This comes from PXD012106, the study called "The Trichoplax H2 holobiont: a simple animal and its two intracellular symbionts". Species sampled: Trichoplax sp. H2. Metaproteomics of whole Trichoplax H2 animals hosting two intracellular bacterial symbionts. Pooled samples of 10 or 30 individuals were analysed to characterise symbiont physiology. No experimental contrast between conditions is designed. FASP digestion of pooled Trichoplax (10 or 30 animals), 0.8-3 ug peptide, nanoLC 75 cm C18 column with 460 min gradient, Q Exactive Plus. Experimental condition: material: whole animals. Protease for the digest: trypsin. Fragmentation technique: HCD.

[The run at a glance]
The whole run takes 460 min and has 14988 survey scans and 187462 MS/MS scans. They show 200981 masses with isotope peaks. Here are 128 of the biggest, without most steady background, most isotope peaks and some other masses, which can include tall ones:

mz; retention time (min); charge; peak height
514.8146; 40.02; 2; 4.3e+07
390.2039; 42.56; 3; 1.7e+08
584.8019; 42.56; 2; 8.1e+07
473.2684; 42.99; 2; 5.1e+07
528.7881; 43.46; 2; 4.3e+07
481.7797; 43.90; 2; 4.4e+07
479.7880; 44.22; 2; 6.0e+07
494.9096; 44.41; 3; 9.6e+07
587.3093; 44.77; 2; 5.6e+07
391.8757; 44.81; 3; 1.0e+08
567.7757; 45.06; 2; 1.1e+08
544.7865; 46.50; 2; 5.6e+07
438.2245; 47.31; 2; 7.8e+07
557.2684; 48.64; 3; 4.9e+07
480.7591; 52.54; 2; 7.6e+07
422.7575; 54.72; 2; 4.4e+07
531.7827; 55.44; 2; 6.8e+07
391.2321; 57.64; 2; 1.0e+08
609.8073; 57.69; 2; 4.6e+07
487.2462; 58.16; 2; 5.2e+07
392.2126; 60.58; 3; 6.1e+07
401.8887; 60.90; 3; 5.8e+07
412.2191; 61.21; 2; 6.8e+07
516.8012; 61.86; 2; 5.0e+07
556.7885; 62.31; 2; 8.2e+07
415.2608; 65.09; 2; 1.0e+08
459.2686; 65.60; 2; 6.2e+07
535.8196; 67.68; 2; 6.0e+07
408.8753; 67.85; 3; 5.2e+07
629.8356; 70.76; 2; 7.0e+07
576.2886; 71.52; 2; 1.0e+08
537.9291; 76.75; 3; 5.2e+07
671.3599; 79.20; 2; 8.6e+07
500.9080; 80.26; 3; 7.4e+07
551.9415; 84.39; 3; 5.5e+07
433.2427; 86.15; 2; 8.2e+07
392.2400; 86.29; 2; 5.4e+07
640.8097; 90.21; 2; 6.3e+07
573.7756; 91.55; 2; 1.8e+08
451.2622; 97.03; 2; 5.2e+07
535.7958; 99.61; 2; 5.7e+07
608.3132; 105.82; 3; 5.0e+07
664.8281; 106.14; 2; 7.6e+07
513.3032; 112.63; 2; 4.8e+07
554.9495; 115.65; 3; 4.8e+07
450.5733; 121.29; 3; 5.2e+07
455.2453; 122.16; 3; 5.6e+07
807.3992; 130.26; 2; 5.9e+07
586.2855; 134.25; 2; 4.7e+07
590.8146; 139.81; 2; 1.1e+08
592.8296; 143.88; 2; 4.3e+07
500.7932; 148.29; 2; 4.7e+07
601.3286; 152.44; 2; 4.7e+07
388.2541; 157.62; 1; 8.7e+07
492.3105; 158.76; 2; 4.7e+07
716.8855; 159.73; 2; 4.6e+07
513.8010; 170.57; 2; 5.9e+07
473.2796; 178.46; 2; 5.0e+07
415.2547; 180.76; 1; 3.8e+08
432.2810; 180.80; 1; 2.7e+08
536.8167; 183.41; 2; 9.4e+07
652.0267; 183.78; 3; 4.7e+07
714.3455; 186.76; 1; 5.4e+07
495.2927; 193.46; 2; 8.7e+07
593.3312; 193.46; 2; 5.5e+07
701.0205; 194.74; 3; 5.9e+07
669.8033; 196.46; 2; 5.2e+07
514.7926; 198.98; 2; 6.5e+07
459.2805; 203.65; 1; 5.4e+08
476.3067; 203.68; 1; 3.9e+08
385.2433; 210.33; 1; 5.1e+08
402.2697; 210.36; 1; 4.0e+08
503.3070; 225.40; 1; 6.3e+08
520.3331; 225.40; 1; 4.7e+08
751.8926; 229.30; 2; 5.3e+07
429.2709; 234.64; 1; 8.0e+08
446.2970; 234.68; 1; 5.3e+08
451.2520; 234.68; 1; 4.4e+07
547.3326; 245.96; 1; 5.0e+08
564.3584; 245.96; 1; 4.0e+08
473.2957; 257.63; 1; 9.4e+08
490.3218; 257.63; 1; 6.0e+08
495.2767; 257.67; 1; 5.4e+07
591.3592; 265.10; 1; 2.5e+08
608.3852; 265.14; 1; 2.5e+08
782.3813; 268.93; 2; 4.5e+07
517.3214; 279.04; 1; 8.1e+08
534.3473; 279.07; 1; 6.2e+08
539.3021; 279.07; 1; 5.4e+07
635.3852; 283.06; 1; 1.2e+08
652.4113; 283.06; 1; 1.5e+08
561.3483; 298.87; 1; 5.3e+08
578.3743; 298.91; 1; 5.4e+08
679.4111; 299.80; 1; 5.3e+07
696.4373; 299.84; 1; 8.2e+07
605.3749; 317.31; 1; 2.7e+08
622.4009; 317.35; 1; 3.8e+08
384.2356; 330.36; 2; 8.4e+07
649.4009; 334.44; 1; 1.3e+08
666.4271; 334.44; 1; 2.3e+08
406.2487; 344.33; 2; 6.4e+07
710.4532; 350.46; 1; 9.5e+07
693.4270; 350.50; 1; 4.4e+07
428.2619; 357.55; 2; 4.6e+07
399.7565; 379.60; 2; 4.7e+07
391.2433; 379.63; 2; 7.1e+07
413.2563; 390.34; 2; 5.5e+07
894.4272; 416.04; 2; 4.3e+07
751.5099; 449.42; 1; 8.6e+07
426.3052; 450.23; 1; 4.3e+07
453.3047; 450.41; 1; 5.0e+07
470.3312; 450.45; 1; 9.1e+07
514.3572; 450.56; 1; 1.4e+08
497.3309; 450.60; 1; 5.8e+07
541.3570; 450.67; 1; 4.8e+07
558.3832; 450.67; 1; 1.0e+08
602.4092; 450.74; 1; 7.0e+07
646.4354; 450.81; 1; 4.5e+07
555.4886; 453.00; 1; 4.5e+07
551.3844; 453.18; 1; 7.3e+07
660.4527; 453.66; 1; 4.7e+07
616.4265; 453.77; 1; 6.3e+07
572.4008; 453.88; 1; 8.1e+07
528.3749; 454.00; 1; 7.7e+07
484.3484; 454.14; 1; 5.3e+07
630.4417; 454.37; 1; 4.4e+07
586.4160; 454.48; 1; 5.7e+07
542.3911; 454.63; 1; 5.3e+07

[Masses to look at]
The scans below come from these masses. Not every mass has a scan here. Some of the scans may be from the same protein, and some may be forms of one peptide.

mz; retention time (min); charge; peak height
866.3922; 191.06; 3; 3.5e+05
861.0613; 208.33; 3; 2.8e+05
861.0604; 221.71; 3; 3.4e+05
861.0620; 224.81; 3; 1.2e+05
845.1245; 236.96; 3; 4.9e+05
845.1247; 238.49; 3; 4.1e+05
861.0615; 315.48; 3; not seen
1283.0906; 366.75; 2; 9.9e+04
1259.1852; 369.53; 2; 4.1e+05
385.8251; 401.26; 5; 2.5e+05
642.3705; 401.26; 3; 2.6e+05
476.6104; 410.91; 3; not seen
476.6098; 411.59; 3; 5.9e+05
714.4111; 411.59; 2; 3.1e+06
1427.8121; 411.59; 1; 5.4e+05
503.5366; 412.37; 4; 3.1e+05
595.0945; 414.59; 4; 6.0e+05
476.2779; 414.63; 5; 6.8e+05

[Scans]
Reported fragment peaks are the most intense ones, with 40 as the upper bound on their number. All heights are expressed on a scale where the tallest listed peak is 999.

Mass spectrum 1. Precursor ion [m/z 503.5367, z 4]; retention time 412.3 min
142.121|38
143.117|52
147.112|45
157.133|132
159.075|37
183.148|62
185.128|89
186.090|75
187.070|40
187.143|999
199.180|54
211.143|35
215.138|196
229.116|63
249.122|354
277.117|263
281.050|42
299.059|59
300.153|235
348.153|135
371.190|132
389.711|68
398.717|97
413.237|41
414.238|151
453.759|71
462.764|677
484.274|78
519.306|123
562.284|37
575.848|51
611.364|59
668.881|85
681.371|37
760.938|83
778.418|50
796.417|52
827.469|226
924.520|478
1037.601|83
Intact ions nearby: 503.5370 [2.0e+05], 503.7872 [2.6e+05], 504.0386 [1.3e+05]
Peak labels: y1 147.112; int AL-28 157.133; int DA-28 159.075; int LP-28 183.148; int AL 185.128; int DA 187.070; a2 187.143; int LP 211.143; b2 215.138; int LD 229.116; int FE-28 249.122; int FE 277.117; int ALD 300.153; int FEA 348.153; int ALDA 371.190; int LDAI 413.237; y7(2+) 414.238; y8-18(2+) 453.759; y8(2+) 462.764; y9(2+) 519.306; b5 562.284; y10(2+) 575.848; y11(2+) 611.364; y12(2+) 668.881; y14(2+) 760.938; y7 827.469; y8 924.520; y9 1037.601
Matches:
#1 TLFEALDAILPPKRPSDK	high, 99%

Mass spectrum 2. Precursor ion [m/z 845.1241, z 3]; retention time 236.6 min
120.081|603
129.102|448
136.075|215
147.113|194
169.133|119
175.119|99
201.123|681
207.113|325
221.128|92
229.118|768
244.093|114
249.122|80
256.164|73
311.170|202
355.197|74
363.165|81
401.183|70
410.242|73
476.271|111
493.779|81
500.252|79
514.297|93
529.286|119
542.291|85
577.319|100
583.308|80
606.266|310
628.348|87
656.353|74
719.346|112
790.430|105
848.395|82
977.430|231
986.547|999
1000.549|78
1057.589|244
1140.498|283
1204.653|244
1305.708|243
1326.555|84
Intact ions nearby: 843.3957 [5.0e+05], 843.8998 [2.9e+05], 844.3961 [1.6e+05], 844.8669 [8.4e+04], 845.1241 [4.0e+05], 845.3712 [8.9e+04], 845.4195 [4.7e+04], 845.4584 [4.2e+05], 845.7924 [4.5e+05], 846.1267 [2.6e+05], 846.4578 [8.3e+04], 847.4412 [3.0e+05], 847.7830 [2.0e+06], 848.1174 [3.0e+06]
Peak labels: immonium F 120.081; y1-18 129.102; y1 147.113; a2 201.123; int TF-28 221.128; b2 229.118; int TF 249.122; int PVN 311.170; int PGM(+15.99)V 401.183; int PVNV 410.242; y4 476.271; y9(2+) 493.779; int PGM(+15.99)VV 500.252; y5 577.319; b6-18 583.308; b13-18(2+) 656.353; y7 790.430; y9 986.547; y10 1057.589; y11 1204.653; y12 1305.708
Matches:
#1 VETGTIKPGM(+15.99)VVTFAPVNVTTEVK	fairly high, 90%

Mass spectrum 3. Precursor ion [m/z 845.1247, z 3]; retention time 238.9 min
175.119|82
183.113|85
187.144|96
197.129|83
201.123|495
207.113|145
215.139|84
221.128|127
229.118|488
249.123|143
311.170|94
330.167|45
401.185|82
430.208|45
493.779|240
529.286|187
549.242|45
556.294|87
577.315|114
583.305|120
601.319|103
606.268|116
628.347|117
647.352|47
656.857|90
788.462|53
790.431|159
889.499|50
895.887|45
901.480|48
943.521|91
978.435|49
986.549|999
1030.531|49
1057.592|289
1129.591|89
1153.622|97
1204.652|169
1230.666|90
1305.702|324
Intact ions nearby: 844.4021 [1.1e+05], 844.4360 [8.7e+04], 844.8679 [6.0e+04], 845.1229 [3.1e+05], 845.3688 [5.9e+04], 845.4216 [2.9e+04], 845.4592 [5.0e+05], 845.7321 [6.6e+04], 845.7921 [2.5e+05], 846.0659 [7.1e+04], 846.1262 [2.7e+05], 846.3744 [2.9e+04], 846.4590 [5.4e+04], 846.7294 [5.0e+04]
Same precursor as scan 2, but 2 min later. Shared peaks include scan 2's b2, y5, y7, y9, y9(2+), y10, y11 and y12.
Peak labels: int TI-28 187.144; int PV 197.129; a2 201.123; int TI 215.139; int TF-28 221.128; b2 229.118; int TF 249.123; int PVN 311.170; b3 330.167; int PGM(+15.99)V 401.185; y9(2+) 493.779; b11-18(2+) 556.294; y5 577.315; b6-18 583.305; b6 601.319; y7 790.431; y8 889.499; y9 986.549; b10 1030.531; y10 1057.592; b11 1129.591; y11 1204.652; y12 1305.702
Matches:
#1 VETGTIKPGM(+15.99)VVTFAPVNVTTEVK	high, 98%

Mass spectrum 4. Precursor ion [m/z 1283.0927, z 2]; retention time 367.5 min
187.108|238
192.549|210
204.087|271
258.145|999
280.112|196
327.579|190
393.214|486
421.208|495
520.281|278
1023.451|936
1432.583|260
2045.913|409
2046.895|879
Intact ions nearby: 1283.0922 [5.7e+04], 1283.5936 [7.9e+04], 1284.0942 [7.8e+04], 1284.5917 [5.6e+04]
Peak labels: b2 187.108; b3 258.145; a4 393.214; b4 421.208; b5 520.281; y18(2+) 1023.451; y18 2045.913
Matches:
#1 SVAYVPISGWHGDNMIEESTNMK	low, 60%

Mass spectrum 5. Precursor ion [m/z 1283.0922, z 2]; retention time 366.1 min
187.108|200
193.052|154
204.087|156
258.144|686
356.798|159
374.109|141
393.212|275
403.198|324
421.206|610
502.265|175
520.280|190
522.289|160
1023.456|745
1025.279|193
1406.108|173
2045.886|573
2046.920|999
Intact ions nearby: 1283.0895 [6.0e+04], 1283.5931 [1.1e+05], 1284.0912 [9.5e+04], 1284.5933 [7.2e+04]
Peak labels: b2 187.108; b3 258.144; a4 393.212; b4-18 403.198; b4 421.206; b5-18 502.265; b5 520.280; y18(2+) 1023.456; y18 2045.886
Matches:
#1 SVAYVPISGWHGDNMIEESTNMK	low, 60%

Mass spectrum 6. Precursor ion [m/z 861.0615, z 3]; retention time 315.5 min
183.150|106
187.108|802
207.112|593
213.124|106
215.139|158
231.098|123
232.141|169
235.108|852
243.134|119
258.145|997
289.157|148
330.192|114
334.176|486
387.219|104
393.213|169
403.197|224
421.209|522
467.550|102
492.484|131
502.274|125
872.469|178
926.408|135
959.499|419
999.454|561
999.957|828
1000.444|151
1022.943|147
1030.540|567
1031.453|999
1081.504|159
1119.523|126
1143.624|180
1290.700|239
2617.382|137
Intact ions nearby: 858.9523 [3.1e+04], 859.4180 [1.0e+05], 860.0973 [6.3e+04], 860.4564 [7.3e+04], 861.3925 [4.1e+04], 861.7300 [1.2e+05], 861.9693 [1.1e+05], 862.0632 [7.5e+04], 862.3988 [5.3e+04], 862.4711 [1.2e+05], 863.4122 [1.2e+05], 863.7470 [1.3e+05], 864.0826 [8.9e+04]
Peak labels: b2 187.108; b3 258.145; int VAY 334.176; a4 393.213; b4-18 403.197; b4 421.209; b5-18 502.274; y18-64(2+) 999.454; y18-64(2+) iso1 999.957; y18-17(2+) 1022.943; y18(2+) 1031.453
Matches:
#1 SVAYVPISGWHGDNM(+15.99)IEESTNMK	low, 40%
#2 SVAYVPISGWHGDNMIEESTNM(+15.99)K	very low, 20%
The fragments leave the site open.

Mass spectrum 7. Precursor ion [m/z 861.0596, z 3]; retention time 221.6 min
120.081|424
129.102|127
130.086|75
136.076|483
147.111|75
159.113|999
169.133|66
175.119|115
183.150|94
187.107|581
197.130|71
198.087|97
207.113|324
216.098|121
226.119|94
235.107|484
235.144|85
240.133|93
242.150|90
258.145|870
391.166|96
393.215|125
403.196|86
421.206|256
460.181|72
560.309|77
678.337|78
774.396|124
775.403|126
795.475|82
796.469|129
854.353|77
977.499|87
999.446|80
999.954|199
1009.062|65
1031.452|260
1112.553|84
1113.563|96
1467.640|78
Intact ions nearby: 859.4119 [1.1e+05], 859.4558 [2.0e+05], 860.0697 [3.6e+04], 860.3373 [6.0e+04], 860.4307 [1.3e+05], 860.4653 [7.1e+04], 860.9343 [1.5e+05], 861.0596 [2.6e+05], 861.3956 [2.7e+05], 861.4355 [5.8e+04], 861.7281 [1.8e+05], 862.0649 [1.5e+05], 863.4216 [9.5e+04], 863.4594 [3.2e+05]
Peak labels: y1-18 129.102; y1-17 130.086; immonium Y 136.076; y1 147.111; a2 159.113; int VP-28 169.133; b2 187.107; int VP 197.130; int TN-18 198.087; int AY-28 207.113; int TN 216.098; int AY 235.107; b3-18 240.133; b3 258.145; y3-17 391.166; a4 393.215; b4-18 403.196; b4 421.206; int PISGWH 678.337; y7 854.353; y18-64(2+) 999.446; y18(2+) 1031.452
Matches:
#1 SVAYVPISGWHGDNMIEESTNM(+15.99)K	medium, 65%
#2 SVAYVPISGWHGDNM(+15.99)IEESTNMK	very low, 25%
The fragments leave the site open.

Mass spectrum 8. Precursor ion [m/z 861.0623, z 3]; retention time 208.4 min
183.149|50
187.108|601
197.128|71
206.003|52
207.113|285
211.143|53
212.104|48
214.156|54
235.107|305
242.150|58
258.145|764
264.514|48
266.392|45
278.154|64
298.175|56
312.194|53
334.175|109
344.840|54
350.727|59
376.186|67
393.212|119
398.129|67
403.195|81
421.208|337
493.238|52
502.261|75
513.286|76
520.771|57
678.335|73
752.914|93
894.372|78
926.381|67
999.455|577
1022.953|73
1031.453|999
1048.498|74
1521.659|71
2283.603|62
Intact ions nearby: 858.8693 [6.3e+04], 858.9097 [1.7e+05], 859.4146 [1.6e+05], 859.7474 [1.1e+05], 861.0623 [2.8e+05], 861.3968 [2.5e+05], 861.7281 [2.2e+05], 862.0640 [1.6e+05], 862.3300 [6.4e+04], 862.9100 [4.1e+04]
Peak labels: int PI-28 183.149; b2 187.108; int VP 197.128; int AY-28 207.113; int PI 211.143; int AY 235.107; b3 258.145; y2 278.154; int PIS 298.175; int VAY 334.175; a4 393.212; b4-18 403.195; b4 421.208; y4 493.238; b5-18 502.261; int PISGWH 678.335; y16(2+) 926.381; y18-64(2+) 999.455; y18-17(2+) 1022.953; y18(2+) 1031.453
Matches:
#1 SVAYVPISGWHGDNM(+15.99)IEESTNMK	fairly high, 85%

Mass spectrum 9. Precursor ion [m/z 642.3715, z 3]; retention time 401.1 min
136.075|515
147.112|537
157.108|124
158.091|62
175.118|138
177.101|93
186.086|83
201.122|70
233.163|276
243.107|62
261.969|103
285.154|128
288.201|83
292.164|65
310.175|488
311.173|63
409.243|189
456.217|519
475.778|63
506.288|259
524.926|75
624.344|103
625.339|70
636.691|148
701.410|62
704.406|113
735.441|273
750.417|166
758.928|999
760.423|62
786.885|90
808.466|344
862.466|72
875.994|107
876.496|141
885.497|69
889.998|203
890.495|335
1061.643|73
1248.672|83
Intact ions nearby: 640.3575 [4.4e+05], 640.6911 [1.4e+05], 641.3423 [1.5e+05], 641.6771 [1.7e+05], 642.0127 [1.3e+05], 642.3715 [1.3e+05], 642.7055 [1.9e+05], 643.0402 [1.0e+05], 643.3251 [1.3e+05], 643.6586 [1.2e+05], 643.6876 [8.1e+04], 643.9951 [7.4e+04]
Peak labels: immonium Y 136.075; y1 147.112; y2-18 292.164; y2 310.175; y3 409.243; b4 456.217; b8(2+) 475.778; precursor-17(3+) 636.691; b12(2+) 701.410; y12(2+) 735.441; b13-17(2+) 750.417; b13(2+) 758.928; b14(2+) 808.466; y7 862.466; y15-18(2+) 875.994; y15-18(2+) iso1 876.496; b15(2+) 889.998; b15(2+) iso1 890.495
Matches:
#1 RPSDKPLRLPLQDVYK	fairly high, 90%

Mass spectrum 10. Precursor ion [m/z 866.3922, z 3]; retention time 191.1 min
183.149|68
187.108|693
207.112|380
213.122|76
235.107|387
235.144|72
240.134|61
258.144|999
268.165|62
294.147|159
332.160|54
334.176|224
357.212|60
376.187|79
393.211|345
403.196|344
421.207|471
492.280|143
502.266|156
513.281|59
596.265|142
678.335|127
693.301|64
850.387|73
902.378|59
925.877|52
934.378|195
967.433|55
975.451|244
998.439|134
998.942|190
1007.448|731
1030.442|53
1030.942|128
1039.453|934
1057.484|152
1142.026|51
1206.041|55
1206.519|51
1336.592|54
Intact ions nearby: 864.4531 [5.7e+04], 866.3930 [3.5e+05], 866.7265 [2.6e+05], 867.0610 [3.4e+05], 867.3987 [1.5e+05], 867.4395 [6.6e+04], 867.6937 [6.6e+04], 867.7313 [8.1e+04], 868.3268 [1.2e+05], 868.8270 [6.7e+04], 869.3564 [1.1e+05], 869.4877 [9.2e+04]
Against scan 8, the neutral mass is about 15.99 Da heavier. The peaks in common include that scan's b2, b3 and b4. Shifted by that mass, divided by the ion's charge: that scan's y2 to 294.147, y16(2+) to 934.378, y18(2+) to 1039.453.
Peak labels: b2 187.108; int AY-28 207.112; int AY 235.107; b3-18 240.134; b3 258.144; y2 294.147; int VAY 334.176; a4 393.211; b4-18 403.196; b4 421.207; b5-18 502.266; y5 596.265; int PISGWH 678.335; y16-64(2+) 902.378; y16-17(2+) 925.877; y16(2+) 934.378; y8 967.433; y18-64(2+) 1007.448; y18-18(2+) 1030.442; y18-17(2+) 1030.942; y18(2+) 1039.453; y21(2+) 1206.041
Matches:
#1 SVAYVPISGWHGDNM(+15.99)IEESTNM(+15.99)K	fairly high, 90%

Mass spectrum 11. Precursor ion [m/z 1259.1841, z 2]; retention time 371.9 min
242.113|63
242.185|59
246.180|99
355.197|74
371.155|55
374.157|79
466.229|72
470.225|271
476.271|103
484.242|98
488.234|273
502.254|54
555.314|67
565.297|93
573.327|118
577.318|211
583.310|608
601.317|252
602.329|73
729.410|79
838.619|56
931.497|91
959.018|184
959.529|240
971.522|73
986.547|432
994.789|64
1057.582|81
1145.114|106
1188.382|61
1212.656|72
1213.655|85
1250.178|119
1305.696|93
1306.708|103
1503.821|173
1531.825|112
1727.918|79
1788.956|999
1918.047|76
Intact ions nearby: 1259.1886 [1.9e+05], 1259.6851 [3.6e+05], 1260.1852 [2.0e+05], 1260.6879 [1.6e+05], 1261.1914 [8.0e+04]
Relative to scan 2, the neutral mass is about 16.00 Da lighter. The peaks in common include that scan's y4, y5, y9, y10 and y12.
Peak labels: int IK 242.185; y2 246.180; b5-18 470.225; y4 476.271; b5 488.234; y5 577.318; b6-18 583.310; b6 601.317; b7 729.410; y18(2+) 959.018; y9 986.547; y10 1057.582; y22(2+) 1145.114; b12 1212.656; b12 iso1 1213.655; precursor-18(2+) 1250.178; y12 1305.696; y12 iso1 1306.708; y14 1503.821; b15 1531.825; b17 1727.918; y17 1788.956
Matches:
#1 VETGTIKPGMVVTFAPVNVTTEVK	high, 99%

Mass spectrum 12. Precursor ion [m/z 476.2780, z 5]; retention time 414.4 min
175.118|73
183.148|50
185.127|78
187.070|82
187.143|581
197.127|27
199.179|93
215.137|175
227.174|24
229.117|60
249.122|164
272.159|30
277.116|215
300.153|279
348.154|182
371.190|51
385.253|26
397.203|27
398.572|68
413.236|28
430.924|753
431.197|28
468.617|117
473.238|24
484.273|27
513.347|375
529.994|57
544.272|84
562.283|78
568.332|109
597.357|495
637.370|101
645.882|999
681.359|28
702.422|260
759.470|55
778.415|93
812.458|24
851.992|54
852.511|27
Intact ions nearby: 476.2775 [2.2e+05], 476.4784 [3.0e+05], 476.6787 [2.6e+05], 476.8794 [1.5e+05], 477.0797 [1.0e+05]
Relative to scan 1, this peptide measures about 366.24 Da heavier. Shared peaks include scan 1's b2 and b5. Moved by the same mass, divided by the ion's charge: that scan's y1 to 513.347 (y4 here), y7(2+) to 597.357 (y10(2+) here), y8(2+) to 645.882 (y11(2+) here), y9(2+) to 702.422 (y12(2+) here), y12(2+) to 851.992 (y15(2+) here).
Peak labels: y1 175.118; int AL 185.127; int DA 187.070; a2 187.143; b2-18 197.127; int IL-28 199.179; b2 215.137; int IL 227.174; int LD 229.117; int FE-28 249.122; int FE 277.116; int ALD 300.153; int FEA 348.154; int ALDA 371.190; y3 385.253; y10(3+) 398.572; int LDAI 413.236; y11(3+) 430.924; y12(3+) 468.617; b4-18 473.238; y4 513.347; y14(3+) 529.994; b5-18 544.272; b5 562.283; y15(3+) 568.332; y10(2+) 597.357; y11-17(2+) 637.370; y11(2+) 645.882; int PKRPSD 681.359; y12(2+) 702.422; y7 812.458; y15(2+) 851.992
Matches:
#1 TLFEALDAILPPKRPSDKPLR	high, 99%

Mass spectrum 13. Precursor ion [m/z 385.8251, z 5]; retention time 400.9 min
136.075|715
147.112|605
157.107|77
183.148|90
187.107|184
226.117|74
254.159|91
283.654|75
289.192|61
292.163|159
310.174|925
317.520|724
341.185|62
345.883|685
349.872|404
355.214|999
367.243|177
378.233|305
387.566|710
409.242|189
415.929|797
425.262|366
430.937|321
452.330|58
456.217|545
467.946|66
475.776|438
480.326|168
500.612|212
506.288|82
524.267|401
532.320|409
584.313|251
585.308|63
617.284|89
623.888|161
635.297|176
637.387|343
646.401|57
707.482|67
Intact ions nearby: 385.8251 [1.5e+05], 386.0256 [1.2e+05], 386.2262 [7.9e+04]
The same neutral mass as scan 9, at another charge and at about the same time. Shared peaks include that scan's b4, b8(2+), y1, y2 and y3.
Peak labels: immonium Y 136.075; y1 147.112; b2 254.159; b5-18(2+) 283.654; y2-18 292.163; y2 310.174; b8(3+) 317.520; b6(2+) 341.185; b9(3+) 355.214; int PLR 367.243; b10(3+) 387.566; y3 409.242; b11(3+) 425.262; b4 456.217; b12(3+) 467.946; b8(2+) 475.776; int PLRL 480.326; b13(3+) 506.288; y4 524.267; b9(2+) 532.320; b5 584.313; y5-17 635.297; b11(2+) 637.387
Matches:
#1 RPSDKPLRLPLQDVYK	high, 99%

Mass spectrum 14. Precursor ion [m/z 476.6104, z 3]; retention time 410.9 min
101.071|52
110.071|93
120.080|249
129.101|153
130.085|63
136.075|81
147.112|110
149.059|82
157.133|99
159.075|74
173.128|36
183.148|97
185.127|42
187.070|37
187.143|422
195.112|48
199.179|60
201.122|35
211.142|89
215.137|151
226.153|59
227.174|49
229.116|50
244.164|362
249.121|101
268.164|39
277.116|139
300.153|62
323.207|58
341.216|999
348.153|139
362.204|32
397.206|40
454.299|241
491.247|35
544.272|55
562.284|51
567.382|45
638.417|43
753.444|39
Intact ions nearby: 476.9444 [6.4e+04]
Compared with scan 1, this peptide measures about 583.31 Da lighter. The peaks in common include scan 1's b2, b5 and y1. Shifted by that mass: scan 1's y7 to 244.164 (y2 here), y8 to 341.216 (y3 here), y9 to 454.299 (y4 here).
Peak labels: immonium F 120.080; y1-18 129.101; y1-17 130.085; y1 147.112; int AL-28 157.133; int DA-28 159.075; int LP-28 183.148; int AL 185.127; int DA 187.070; a2 187.143; int PP 195.112; int IL-28 199.179; int LD-28 201.122; int LP 211.142; b2 215.137; y2-18 226.153; int IL 227.174; int LD 229.116; y2 244.164; int FE-28 249.121; int FE 277.116; int ALD 300.153; y3-18 323.207; y3 341.216; int FEA 348.153; b3 362.204; y4 454.299; b4 491.247; b5-18 544.272; b5 562.284; y5 567.382; y6 638.417; y7 753.444
Matches:
#1 TLFEALDAILPPK	high, 99%

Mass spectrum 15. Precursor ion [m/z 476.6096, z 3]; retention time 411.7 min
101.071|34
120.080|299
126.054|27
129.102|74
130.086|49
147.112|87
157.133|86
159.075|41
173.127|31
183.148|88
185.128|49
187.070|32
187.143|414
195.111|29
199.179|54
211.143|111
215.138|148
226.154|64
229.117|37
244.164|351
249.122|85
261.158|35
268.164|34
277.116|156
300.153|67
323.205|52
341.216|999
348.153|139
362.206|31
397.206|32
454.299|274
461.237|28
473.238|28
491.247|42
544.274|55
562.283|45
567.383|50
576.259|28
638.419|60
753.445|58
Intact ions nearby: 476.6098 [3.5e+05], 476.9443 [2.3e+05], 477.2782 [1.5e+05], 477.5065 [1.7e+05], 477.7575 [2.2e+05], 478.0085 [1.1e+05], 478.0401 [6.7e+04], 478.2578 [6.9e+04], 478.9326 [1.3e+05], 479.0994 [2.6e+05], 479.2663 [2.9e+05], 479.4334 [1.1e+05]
The same precursor as scan 14. Recurring here: that scan's b5, y1, y2, y3, y4, y5, y6 and y7.
Peak labels: immonium F 120.080; y1-18 129.102; y1-17 130.086; y1 147.112; int AL-28 157.133; int DA-28 159.075; int LP-28 183.148; int AL 185.128; int DA 187.070; a2 187.143; int PP 195.111; int LP 211.143; b2 215.138; y2-18 226.154; int LD 229.117; y2 244.164; int FE-28 249.122; int LF 261.158; int FE 277.116; int ALD 300.153; y3-18 323.205; y3 341.216; int FEA 348.153; b3 362.206; y4 454.299; int LFEA 461.237; b4-18 473.238; b4 491.247; b5-18 544.274; b5 562.283; y5 567.383; y6 638.419; y7 753.445
Matches:
#1 TLFEALDAILPPK	high, 99%

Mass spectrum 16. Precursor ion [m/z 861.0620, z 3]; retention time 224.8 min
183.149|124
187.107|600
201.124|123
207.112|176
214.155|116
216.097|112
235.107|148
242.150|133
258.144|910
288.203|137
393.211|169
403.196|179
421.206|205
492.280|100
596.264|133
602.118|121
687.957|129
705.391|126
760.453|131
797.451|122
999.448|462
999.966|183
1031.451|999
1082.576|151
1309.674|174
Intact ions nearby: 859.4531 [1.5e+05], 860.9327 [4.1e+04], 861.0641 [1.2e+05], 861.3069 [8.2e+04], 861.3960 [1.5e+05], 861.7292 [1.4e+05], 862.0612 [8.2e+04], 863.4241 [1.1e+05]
Peak labels: b2 187.107; int IS 201.124; int AY-28 207.112; int TN 216.097; int AY 235.107; b3 258.144; a4 393.211; b4-18 403.196; b4 421.206; y5 596.264; y18-64(2+) 999.448; y18(2+) 1031.451
Matches:
#1 SVAYVPISGWHGDNMIEESTNM(+15.99)K	low, 45%
#2 SVAYVPISGWHGDNM(+15.99)IEESTNMK	very low, 15%
The fragments leave the site open.

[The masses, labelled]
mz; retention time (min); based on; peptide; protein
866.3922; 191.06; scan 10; SVAYVPISGWHGDNM(+15.99)IEESTNM(+15.99)K; Elongation factor 1-alpha (B3S9Z1)
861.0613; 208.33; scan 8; SVAYVPISGWHGDNM(+15.99)IEESTNMK; Elongation factor 1-alpha (B3S9Z1)
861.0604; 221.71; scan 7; SVAYVPISGWHGDNMIEESTNM(+15.99)K (site uncertain); Elongation factor 1-alpha (B3S9Z1)
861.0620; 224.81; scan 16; SVAYVPISGWHGDNMIEESTNM(+15.99)K (only a guess); Elongation factor 1-alpha (B3S9Z1), if the peptide is right
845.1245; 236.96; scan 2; VETGTIKPGM(+15.99)VVTFAPVNVTTEVK; Elongation factor 1-alpha (B3S9Z1)
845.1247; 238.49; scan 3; VETGTIKPGM(+15.99)VVTFAPVNVTTEVK; Elongation factor 1-alpha (B3S9Z1)
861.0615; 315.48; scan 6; SVAYVPISGWHGDNM(+15.99)IEESTNMK (only a guess); Elongation factor 1-alpha (B3S9Z1), if the peptide is right
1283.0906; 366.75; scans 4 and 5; SVAYVPISGWHGDNMIEESTNMK (uncertain); Elongation factor 1-alpha (B3S9Z1), if the peptide is right
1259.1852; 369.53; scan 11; VETGTIKPGMVVTFAPVNVTTEVK; Elongation factor 1-alpha (B3S9Z1)
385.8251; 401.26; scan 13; RPSDKPLRLPLQDVYK; Elongation factor 1-alpha (B3S9Z1)
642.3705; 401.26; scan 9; RPSDKPLRLPLQDVYK; Elongation factor 1-alpha (B3S9Z1)
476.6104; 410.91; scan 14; TLFEALDAILPPK; Elongation factor 1-alpha (B3S9Z1)
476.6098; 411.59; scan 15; TLFEALDAILPPK; Elongation factor 1-alpha (B3S9Z1)
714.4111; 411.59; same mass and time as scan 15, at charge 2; TLFEALDAILPPK; Elongation factor 1-alpha (B3S9Z1)
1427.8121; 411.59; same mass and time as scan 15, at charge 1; TLFEALDAILPPK; Elongation factor 1-alpha (B3S9Z1)
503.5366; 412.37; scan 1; TLFEALDAILPPKRPSDK; Elongation factor 1-alpha (B3S9Z1)
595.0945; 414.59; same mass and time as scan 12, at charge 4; TLFEALDAILPPKRPSDKPLR; Elongation factor 1-alpha (B3S9Z1)
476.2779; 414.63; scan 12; TLFEALDAILPPKRPSDKPLR; Elongation factor 1-alpha (B3S9Z1)

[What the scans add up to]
- Scans 1, 2, 3, 7, 8, 9, 10, 11, 12, 13, 14 and 15: 6 peptides of Elongation factor 1-alpha (TRIADDRAFT_36635, B3S9Z1, Trichoplax adhaerens). These scans cover residues 187-209, 227-255 and 267-290 of its 462 residues. Scans 4, 5, 6 and 16 may belong here too.